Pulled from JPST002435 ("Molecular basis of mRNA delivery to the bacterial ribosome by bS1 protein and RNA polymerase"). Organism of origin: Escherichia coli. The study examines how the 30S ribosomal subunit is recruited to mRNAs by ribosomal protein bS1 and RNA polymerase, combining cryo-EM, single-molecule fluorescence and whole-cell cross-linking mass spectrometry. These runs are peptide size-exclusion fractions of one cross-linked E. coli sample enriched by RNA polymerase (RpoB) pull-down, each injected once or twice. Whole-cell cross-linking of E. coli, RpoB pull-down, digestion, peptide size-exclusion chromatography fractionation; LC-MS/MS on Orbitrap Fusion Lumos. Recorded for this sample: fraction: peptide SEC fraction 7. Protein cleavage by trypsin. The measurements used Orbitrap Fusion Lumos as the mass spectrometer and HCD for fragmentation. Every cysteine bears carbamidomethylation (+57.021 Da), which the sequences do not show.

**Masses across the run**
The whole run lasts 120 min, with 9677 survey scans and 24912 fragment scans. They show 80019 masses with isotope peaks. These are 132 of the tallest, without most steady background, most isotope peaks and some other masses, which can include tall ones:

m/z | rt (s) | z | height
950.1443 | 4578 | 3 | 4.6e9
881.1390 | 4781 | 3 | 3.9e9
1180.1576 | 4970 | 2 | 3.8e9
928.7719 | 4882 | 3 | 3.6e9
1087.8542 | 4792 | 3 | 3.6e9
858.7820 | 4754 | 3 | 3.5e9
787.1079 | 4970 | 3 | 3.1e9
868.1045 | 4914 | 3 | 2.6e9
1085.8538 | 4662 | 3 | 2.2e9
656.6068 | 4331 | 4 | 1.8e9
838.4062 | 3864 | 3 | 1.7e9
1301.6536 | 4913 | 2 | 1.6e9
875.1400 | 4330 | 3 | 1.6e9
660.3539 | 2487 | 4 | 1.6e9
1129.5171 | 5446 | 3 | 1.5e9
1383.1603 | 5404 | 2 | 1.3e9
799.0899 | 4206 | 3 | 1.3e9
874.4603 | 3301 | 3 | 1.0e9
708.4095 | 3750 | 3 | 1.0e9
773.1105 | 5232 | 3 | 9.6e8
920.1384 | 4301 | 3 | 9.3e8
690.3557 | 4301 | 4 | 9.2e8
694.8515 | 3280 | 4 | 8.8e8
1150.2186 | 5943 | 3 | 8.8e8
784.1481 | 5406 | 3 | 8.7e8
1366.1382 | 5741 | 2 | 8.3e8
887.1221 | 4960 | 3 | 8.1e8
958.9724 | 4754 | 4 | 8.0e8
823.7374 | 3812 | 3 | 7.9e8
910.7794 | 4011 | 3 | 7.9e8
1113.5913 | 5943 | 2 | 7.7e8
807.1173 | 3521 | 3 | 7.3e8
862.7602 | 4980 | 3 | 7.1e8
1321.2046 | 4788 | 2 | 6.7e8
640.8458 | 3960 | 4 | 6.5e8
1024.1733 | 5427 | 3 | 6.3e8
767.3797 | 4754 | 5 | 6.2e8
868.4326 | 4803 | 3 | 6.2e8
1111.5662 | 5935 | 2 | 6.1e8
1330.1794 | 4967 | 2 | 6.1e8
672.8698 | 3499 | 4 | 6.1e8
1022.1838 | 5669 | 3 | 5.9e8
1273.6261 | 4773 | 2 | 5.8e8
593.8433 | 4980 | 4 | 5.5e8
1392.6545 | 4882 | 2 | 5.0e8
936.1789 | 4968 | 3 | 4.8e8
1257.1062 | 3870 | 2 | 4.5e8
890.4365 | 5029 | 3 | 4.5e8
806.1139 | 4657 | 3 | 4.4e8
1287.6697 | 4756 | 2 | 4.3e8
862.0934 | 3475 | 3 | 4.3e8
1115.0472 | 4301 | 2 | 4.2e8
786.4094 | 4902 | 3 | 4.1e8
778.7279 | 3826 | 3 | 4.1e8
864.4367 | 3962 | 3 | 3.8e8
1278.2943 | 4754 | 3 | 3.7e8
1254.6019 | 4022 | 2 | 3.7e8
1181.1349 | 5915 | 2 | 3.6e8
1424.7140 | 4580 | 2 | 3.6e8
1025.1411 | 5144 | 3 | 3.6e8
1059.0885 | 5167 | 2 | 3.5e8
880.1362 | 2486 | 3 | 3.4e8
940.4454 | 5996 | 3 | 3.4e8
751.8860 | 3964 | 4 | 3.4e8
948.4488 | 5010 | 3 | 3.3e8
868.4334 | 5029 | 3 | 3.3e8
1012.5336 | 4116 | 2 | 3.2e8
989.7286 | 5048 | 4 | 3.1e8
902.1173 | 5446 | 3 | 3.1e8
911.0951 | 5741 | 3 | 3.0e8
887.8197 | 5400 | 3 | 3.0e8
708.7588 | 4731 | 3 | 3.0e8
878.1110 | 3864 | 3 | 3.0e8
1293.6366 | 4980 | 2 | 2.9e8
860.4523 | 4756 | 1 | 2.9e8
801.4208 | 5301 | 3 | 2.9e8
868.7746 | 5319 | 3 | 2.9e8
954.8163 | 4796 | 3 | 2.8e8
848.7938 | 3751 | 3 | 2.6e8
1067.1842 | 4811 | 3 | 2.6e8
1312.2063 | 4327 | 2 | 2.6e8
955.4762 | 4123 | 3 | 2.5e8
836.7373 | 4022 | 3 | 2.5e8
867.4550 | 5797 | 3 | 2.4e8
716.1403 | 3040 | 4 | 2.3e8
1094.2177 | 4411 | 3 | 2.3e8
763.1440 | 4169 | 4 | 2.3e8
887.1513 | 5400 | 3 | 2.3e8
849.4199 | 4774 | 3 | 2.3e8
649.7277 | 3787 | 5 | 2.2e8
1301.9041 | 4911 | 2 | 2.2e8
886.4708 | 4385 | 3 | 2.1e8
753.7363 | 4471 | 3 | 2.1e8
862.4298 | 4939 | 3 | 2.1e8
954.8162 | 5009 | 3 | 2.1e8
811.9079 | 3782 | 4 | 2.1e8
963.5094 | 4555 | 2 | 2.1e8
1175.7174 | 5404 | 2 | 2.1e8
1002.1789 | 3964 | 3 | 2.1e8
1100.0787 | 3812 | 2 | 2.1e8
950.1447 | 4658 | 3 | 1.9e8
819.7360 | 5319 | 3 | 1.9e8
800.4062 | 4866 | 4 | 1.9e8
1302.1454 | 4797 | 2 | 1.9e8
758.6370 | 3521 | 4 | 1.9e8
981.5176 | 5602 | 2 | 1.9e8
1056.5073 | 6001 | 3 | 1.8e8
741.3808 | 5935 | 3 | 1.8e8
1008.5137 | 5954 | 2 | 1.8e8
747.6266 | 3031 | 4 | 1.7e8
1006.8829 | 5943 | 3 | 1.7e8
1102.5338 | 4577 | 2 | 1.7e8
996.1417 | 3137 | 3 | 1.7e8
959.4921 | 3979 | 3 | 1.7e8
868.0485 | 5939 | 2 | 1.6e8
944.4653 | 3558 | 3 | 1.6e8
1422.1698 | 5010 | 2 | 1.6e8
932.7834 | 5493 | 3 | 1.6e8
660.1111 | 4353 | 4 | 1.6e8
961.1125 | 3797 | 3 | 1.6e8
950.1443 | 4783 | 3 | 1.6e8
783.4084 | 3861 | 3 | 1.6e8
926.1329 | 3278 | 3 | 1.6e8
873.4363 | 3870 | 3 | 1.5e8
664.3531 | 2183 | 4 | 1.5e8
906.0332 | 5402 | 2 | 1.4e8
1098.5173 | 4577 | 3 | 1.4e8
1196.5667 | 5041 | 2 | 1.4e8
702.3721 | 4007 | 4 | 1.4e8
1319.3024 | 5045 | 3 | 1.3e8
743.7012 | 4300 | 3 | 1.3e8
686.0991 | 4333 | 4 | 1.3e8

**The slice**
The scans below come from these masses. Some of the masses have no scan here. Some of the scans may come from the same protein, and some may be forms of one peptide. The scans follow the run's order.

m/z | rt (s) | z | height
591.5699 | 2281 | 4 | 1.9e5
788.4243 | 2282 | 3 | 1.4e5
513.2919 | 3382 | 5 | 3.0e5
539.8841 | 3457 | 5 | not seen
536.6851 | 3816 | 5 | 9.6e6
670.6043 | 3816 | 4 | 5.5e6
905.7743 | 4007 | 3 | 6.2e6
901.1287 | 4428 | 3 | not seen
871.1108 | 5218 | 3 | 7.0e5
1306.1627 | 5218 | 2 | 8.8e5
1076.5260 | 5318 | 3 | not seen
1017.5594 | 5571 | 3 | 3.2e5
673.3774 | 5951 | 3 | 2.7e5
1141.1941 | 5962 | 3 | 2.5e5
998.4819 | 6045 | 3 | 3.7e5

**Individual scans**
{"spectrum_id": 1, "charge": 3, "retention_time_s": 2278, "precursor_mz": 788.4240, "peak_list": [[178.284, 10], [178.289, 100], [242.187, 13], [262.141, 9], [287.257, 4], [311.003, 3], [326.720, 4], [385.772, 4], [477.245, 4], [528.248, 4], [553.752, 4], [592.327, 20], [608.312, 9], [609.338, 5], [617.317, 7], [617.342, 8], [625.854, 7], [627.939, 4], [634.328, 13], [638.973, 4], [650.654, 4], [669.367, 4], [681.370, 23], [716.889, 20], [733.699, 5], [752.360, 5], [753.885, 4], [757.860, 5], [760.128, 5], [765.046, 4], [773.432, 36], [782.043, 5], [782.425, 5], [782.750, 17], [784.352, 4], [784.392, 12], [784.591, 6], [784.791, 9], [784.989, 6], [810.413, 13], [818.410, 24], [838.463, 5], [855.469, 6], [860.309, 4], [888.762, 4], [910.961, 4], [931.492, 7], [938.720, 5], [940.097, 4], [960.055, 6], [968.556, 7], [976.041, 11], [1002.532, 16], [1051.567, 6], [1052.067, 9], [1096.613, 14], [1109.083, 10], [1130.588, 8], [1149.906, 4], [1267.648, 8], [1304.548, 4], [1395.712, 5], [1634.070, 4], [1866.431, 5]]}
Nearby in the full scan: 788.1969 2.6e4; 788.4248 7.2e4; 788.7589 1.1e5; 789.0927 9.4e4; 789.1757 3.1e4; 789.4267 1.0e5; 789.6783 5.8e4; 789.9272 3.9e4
Candidate peptides:
* RGEVVGAVSIQHQALPSCLVDK, probability 99%
Fragment matches:
262.141 → y2
634.328 → y5
818.410 → y7
931.492 → y8
1002.532 → y9
1130.588 → y10
1267.648 → y11
1395.712 → y12
669.367 → b7
855.469 → b9
968.556 → b10
1096.613 → b11
617.342 → b12++
681.370 → b13++
716.889 → b14++
773.432 → b15++
1051.567 → b20++
1109.083 → b21++
782.425 → precursor-H2O+++
782.750 → precursor-NH3+++
1052.067 → b20++ iso1

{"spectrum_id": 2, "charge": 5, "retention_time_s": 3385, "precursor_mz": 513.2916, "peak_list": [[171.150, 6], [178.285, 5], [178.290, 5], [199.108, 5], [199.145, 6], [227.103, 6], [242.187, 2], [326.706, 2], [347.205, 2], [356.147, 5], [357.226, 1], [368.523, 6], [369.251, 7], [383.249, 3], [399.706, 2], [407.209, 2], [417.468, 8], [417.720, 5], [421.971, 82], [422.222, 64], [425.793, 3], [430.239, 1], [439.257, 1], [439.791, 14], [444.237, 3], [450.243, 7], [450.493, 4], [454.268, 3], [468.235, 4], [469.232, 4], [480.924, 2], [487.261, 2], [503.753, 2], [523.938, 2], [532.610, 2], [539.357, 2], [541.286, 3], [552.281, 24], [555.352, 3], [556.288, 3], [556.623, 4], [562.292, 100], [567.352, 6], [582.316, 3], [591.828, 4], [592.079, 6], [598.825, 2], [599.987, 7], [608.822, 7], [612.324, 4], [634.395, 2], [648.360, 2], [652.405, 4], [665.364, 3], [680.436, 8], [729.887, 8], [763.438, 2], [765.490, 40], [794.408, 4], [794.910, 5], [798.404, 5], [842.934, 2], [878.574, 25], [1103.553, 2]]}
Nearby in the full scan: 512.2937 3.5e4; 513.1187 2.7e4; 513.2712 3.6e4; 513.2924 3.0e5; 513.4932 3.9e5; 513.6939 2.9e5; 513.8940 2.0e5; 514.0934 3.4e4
Candidate peptides:
* VVLKDPLLPEELLPAHWAGHTAR, probability 99%
Fragment matches:
347.205 → y3
541.286 → y5
612.324 → y6
798.404 → y7
399.706 → y7++
468.235 → y8++
503.753 → y9++
1103.553 → y10
552.281 → y10++
368.523 → y10+++
608.822 → y11++
665.364 → y12++
729.887 → y13++
794.408 → y14++
842.934 → y15++
562.292 → y15+++
599.987 → y16+++
199.145 → b2
555.352 → b5
652.405 → b6
326.706 → b6++
765.490 → b7
383.249 → b7++
878.574 → b8
439.791 → b8++
634.395 → b6-H2O
171.150 → a2
199.108 → PE-CO internal
227.103 → PE internal
242.187 → LK internal
356.147 → PEE internal
439.257 → DPLL internal
454.268 → LKDP internal
469.232 → LPEE internal
582.316 → PEELL internal
794.910 → y14++ iso1

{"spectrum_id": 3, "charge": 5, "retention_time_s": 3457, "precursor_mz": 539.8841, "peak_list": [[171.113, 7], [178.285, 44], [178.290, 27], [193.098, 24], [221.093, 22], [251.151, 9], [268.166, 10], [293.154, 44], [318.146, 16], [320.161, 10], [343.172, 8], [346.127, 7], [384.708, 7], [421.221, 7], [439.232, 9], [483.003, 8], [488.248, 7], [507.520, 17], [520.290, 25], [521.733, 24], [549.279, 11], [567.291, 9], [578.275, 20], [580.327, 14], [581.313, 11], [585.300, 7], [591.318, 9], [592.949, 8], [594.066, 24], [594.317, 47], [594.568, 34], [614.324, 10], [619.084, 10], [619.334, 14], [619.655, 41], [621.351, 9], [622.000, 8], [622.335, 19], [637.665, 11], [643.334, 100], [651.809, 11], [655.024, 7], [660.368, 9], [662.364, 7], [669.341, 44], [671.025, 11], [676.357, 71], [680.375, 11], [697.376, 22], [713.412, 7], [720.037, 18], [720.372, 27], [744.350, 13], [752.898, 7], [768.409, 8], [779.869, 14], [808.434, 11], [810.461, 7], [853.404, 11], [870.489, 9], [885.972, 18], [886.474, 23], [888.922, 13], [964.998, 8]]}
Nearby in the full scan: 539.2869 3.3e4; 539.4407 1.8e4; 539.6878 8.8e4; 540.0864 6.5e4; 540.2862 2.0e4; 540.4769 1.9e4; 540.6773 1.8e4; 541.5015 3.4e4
Candidate peptides:
* HITSVMVADGDHLLGVLHM[Oxidation]HDLLR, probability 90%
Fragment matches:
660.368 → y11++
581.313 → y15+++
619.655 → y16+++
643.334 → y17+++
676.357 → y18+++
720.037 → y19+++
251.151 → b2
439.232 → b4
669.341 → b6
768.409 → b7
384.708 → b7++
421.221 → b4-H2O
520.290 → b5-H2O
720.372 → y19+++ iso1

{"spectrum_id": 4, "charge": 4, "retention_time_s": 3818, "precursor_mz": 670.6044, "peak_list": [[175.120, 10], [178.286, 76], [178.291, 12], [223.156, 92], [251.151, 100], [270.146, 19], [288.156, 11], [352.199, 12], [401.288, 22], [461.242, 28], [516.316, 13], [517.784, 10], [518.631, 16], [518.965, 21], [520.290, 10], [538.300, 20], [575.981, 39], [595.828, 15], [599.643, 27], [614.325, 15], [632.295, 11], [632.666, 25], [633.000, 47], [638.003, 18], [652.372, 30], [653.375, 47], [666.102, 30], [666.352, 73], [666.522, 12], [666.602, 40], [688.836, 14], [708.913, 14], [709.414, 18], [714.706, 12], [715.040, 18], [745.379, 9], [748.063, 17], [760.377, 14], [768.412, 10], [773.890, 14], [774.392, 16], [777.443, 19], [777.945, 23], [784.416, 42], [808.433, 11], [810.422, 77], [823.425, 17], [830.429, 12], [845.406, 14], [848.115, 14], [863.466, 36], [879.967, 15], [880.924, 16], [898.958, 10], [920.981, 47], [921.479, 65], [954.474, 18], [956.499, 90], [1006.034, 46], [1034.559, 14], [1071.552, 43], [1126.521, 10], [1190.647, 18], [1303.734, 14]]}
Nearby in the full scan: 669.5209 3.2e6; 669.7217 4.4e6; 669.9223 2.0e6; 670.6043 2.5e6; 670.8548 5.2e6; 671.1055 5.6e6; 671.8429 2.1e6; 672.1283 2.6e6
Against scan 3, this peptide measures about 16.00 Da lighter. The peaks in common include scan 3's b2 and b7. Shifted by that mass, divided by the ion's charge: that scan's y11++ to 652.372, y15+++ to 575.981, y16+++ to 614.325, y17+++ to 638.003, y19+++ to 714.706.
Candidate peptides:
* HITSVMVADGDHLLGVLHMHDLLR, probability 99%
Fragment matches:
175.120 → y1
401.288 → y3
516.316 → y4
653.375 → y5
784.416 → y6
921.479 → y7
461.242 → y7++
1034.559 → y8
517.784 → y8++
1190.647 → y10
595.828 → y10++
1303.734 → y11
652.372 → y11++
708.913 → y12++
777.443 → y13++
518.631 → y13+++
863.466 → y15++
575.981 → y15+++
920.981 → y16++
614.325 → y16+++
956.499 → y17++
638.003 → y17+++
1006.034 → y18++
1071.552 → y19++
714.706 → y19+++
810.422 → y22+++
848.115 → y23+++
251.151 → b2
352.199 → b3
538.300 → b5
768.412 → b7
954.474 → b9
1126.521 → b11
632.295 → b12++
688.836 → b13++
745.379 → b14++
773.890 → b15++
823.425 → b16++
879.967 → b17++
632.666 → b18+++
760.377 → b21+++
520.290 → b5-H2O
223.156 → a2
666.102 → precursor-H2O++++
666.352 → precursor-NH3++++
270.146 → TSV-H2O internal
288.156 → TSV internal
518.965 → y13+++ iso1
633.000 → b18+++ iso1
666.602 → precursor-NH3++++ iso1
709.414 → y12++ iso1
715.040 → y19+++ iso1
774.392 → b15++ iso1
777.945 → y13++ iso1

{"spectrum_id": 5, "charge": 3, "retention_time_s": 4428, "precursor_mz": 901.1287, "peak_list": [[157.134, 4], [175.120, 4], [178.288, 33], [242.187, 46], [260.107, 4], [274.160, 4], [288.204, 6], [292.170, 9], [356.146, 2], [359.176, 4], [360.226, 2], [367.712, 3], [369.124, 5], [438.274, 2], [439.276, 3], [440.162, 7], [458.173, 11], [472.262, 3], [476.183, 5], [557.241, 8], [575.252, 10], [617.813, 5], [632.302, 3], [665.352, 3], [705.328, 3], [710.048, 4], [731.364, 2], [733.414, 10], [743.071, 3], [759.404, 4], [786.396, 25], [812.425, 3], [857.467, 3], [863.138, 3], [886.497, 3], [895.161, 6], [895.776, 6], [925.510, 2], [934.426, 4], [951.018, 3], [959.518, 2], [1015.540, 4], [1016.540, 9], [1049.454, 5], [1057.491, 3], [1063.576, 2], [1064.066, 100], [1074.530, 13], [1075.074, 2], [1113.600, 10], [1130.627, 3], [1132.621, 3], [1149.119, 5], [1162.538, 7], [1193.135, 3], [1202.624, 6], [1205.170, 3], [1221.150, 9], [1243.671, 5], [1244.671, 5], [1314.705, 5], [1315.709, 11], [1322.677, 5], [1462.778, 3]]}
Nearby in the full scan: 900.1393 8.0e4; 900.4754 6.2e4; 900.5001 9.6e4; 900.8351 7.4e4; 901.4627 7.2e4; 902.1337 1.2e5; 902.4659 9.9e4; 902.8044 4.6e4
Candidate peptides:
* EMGSAVPEEPVLFIKPETALCDLR, probability 99%
Fragment matches:
175.120 → y1
288.204 → y2
1074.530 → y9
1202.624 → y10
1315.709 → y11
1462.778 → y12
886.497 → y15++
951.018 → y16++
1015.540 → y17++
1064.066 → y18++
1113.600 → y19++
1149.119 → y20++
1221.150 → y22++
476.183 → b5
575.252 → b6
458.173 → b5-H2O
557.241 → b6-H2O
242.187 → IK internal
356.146 → PEE internal
665.352 → PEEPVL internal

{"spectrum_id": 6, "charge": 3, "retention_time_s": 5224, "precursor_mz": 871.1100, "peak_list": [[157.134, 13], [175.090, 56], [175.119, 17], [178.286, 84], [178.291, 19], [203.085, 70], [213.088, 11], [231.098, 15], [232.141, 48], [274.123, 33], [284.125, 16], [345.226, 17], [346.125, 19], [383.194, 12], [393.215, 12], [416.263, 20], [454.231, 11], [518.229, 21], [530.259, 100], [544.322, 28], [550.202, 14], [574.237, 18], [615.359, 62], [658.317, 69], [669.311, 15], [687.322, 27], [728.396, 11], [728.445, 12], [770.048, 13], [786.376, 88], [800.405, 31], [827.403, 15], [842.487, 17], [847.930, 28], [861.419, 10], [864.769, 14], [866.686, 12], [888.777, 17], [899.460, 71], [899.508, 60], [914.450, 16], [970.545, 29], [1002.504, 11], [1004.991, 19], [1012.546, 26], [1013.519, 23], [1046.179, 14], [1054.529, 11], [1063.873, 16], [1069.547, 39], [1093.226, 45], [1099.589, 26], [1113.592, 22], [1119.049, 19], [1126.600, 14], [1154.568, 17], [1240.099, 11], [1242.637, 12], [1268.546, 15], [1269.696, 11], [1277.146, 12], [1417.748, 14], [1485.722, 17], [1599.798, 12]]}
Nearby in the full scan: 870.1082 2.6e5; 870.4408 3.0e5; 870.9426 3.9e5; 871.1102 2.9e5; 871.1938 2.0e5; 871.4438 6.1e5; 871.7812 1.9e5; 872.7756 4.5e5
Candidate peptides:
* TEDIDLINVINEETLLQQPEER, probability 99%
Fragment matches:
175.119 → y1
530.259 → y4
658.317 → y5
786.376 → y6
899.460 → y7
1012.546 → y8
1113.592 → y9
1242.637 → y10
1485.722 → y12
231.098 → b2
346.125 → b3
574.237 → b5
687.322 → b6
800.405 → b7
914.450 → b8
1013.519 → b9
1126.600 → b10
213.088 → b2-H2O
669.311 → b6-H2O

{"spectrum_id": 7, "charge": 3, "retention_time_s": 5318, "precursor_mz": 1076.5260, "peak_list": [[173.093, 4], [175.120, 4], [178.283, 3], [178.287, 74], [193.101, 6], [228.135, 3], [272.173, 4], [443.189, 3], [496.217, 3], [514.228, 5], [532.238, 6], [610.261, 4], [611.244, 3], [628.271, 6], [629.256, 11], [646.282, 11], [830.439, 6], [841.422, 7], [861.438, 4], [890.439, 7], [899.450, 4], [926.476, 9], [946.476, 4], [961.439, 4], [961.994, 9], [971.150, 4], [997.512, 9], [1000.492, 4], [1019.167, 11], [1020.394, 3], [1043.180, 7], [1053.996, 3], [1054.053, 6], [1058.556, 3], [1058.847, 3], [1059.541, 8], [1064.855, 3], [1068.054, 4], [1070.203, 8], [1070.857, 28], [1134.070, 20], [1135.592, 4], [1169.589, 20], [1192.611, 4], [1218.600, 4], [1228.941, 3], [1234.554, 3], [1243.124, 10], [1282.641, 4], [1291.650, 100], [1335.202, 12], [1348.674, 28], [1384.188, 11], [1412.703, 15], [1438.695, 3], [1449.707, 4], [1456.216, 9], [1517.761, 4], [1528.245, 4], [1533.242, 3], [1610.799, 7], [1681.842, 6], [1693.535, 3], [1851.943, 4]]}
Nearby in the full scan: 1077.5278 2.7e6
Candidate peptides:
* TAGSSGANPFACIAAGIASLW[Dioxidation]GPAHGGANEAALK, probability 85%
Fragment matches:
830.439 → y9
1135.592 → y12
1192.611 → y13
1610.799 → y16
1681.842 → y17
841.422 → y17++
1851.943 → y19
926.476 → y19++
961.994 → y20++
997.512 → y21++
1054.053 → y22++
1134.070 → y23++
1169.589 → y24++
1243.124 → y25++
1291.650 → y26++
1348.674 → y27++
1384.188 → y28++
1412.703 → y29++
1456.216 → y30++
1528.245 → y32++
1019.167 → y32+++
173.093 → b2
532.238 → b7
646.282 → b8
961.439 → b11
1234.554 → b13
1282.641 → y26-H2O++
443.189 → b6-H2O
514.228 → b7-H2O
628.271 → b8-H2O
629.256 → b8-NH3
1070.857 → precursor-NH3+++

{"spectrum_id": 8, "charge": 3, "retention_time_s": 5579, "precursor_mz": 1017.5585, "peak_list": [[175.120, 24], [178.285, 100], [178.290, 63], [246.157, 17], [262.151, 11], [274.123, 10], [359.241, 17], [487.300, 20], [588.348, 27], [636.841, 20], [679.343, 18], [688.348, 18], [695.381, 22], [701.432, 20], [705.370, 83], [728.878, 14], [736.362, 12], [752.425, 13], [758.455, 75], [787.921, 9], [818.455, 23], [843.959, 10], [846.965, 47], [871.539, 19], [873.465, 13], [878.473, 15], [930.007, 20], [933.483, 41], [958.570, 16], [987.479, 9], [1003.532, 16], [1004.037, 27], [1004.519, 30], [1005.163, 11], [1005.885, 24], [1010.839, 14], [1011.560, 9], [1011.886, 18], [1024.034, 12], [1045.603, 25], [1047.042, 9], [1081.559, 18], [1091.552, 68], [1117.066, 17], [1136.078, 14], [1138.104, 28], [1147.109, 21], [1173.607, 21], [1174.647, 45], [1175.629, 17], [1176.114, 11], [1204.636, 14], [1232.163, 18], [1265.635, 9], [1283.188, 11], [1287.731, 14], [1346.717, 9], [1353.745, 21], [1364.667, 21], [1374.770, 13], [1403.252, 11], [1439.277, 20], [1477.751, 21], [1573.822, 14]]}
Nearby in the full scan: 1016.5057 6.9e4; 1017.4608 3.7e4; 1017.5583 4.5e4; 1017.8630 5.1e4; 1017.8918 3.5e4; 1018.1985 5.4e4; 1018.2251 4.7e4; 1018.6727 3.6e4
Candidate peptides:
* EQVQAAHALGLTAVISSSIESSLGLTQLAR, probability 90%
Fragment matches:
175.120 → y1
246.157 → y2
359.241 → y3
487.300 → y4
588.348 → y5
701.432 → y6
758.455 → y7
871.539 → y8
958.570 → y9
1045.603 → y10
1174.647 → y11
1287.731 → y12
1374.770 → y13
695.381 → b14++
1003.532 → b20++
1047.042 → b21++
1147.109 → b23++
1175.629 → b24++
1232.163 → b25++
1346.717 → b27++
1403.252 → b28++
636.841 → b13-H2O++
873.465 → b18-H2O++
930.007 → b19-H2O++
1081.559 → b22-H2O++
1138.104 → b23-H2O++
1011.560 → precursor-H2O+++
1011.886 → precursor-NH3+++
1004.037 → b20++ iso1

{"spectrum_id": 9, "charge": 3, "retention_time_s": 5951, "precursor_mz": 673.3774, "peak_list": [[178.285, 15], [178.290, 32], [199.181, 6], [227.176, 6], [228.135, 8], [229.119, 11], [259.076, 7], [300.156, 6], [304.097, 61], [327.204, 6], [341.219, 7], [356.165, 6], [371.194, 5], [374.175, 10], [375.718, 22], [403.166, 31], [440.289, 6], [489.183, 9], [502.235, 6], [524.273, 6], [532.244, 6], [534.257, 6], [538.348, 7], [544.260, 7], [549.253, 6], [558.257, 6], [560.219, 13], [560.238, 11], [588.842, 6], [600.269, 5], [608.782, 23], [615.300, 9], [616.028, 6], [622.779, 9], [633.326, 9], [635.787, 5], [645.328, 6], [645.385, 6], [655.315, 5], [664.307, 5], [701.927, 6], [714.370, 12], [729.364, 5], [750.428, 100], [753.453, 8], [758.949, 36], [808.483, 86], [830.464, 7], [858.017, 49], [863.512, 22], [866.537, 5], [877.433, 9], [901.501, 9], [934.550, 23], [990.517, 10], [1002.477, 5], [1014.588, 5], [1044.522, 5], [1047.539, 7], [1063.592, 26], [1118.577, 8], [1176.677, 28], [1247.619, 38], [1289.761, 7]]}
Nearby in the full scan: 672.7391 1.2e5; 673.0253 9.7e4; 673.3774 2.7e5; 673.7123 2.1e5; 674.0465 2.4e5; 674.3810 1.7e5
Candidate peptides:
* DGMVVNLLLEAIPDLHLR, probability 99%
Fragment matches:
538.348 → y4
750.428 → y6
375.718 → y6++
863.512 → y7
934.550 → y8
1063.592 → y9
1176.677 → y10
588.842 → y10++
1289.761 → y11
645.385 → y11++
701.927 → y12++
758.949 → y13++
808.483 → y14++
858.017 → y15++
616.028 → y16+++
304.097 → b3
403.166 → b4
502.235 → b5
729.364 → b7
199.181 → LL-CO internal
227.176 → LL internal
228.135 → NL internal
229.119 → DL internal
327.204 → VNL internal
341.219 → NLL internal
440.289 → VNLL internal

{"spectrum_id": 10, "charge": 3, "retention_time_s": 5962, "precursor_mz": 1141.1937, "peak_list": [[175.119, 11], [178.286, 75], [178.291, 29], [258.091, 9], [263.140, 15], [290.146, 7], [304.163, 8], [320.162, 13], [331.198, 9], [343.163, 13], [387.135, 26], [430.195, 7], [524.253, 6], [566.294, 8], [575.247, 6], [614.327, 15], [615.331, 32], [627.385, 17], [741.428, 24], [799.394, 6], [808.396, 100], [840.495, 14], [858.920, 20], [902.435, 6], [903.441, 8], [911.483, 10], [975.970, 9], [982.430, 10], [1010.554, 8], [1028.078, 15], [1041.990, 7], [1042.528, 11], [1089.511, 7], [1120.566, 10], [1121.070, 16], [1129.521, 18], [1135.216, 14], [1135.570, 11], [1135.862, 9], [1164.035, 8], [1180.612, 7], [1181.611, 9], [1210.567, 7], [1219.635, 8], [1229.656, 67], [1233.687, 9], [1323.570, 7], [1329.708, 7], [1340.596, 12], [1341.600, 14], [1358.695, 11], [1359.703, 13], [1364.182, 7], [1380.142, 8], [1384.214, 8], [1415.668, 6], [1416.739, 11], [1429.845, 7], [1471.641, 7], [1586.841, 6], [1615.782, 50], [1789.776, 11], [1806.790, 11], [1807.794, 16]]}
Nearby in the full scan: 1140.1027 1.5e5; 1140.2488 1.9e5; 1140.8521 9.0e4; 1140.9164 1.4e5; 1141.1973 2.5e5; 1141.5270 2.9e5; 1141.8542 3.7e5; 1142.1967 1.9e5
Candidate peptides:
* NDLSYAGNFLNMMFSTPCEPYEVNPILER, probability 99%
Fragment matches:
175.119 → y1
304.163 → y2
627.385 → y5
741.428 → y6
840.495 → y7
1229.656 → y10
615.331 → y10++
1358.695 → y11
1615.782 → y13
808.396 → y13++
858.920 → y14++
902.435 → y15++
975.970 → y16++
1164.035 → y19++
343.163 → b3
430.195 → b4
982.430 → b9
1340.596 → b12
1471.641 → b13
1806.790 → b16
799.394 → y13-H2O++
575.247 → b5-H2O
1323.570 → b12-NH3
1789.776 → b16-NH3
258.091 → PC internal
387.135 → PCE internal
1341.600 → b12 iso1
1359.703 → y11 iso1
1807.794 → b16 iso1

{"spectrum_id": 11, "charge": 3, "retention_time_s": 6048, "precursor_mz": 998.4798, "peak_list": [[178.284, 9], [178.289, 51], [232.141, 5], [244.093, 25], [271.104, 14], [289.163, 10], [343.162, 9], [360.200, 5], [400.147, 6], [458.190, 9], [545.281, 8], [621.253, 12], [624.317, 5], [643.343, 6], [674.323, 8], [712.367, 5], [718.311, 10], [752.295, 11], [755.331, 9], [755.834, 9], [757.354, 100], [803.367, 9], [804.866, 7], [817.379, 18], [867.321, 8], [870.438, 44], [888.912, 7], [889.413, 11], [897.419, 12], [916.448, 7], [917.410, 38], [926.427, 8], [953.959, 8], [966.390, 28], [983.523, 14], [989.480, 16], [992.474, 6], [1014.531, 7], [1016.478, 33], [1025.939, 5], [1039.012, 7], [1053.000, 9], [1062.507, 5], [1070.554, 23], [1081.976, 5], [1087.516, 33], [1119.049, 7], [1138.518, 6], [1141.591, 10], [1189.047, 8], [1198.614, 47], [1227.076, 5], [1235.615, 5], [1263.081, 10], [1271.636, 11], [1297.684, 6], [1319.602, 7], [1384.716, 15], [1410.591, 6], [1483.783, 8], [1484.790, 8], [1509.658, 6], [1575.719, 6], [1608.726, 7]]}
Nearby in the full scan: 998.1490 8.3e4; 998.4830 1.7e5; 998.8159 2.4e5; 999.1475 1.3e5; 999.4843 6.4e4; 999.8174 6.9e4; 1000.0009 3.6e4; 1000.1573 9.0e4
Candidate peptides:
* TTTDPMAVVDWINMFALAVNEENAAGGR, probability 99%
Fragment matches:
232.141 → y2
289.163 → y3
360.200 → y4
545.281 → y6
674.323 → y7
803.367 → y8
917.410 → y9
1016.478 → y10
1087.516 → y11
1271.636 → y13
718.311 → b7
817.379 → b8
916.448 → b9
1575.719 → b14
992.474 → precursor-H2O+++
343.162 → VNE internal

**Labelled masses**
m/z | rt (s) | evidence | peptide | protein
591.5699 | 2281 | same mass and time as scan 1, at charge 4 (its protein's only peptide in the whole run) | RGEVVGAVSIQHQALPSCLVDK | argP (rests on one peptide)
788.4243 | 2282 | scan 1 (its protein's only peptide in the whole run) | RGEVVGAVSIQHQALPSCLVDK | argP (rests on one peptide)
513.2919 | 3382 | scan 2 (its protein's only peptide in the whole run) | VVLKDPLLPEELLPAHWAGHTAR | paaX (rests on one peptide)
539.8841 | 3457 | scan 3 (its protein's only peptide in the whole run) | HITSVMVADGDHLLGVLHM[Oxidation]HDLLR | kdsD (rests on one peptide)
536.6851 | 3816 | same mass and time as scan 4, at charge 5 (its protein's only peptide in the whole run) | HITSVMVADGDHLLGVLHMHDLLR | kdsD (rests on one peptide)
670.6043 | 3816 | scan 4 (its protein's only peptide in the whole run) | HITSVMVADGDHLLGVLHMHDLLR | kdsD (rests on one peptide)
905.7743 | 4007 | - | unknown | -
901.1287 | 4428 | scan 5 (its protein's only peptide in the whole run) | EMGSAVPEEPVLFIKPETALCDLR | ycgM (rests on one peptide)
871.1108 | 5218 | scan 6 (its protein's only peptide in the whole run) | TEDIDLINVINEETLLQQPEER | gloB (rests on one peptide)
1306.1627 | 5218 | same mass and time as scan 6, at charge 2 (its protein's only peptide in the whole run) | TEDIDLINVINEETLLQQPEER | gloB (rests on one peptide)
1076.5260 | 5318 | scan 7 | TAGSSGANPFACIAAGIASLW[Dioxidation]GPAHGGANEAALK | gltA
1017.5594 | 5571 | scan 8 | EQVQAAHALGLTAVISSSIESSLGLTQLAR | menC
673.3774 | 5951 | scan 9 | DGMVVNLLLEAIPDLHLR | menC
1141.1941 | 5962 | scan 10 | NDLSYAGNFLNMMFSTPCEPYEVNPILER | gltA
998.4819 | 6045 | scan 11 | TTTDPMAVVDWINMFALAVNEENAAGGR | sdaB

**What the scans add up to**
- Scans 7 and 10: 2 peptides of Citrate synthase (gltA, P0ABH7). These scans cover residues 190-218 and 241-274 of its 427 residues.
- Scans 8 and 9: 2 peptides of o-succinylbenzoate synthase (menC, P58484). These scans cover residues 142-159 and 247-276 of its 320 residues.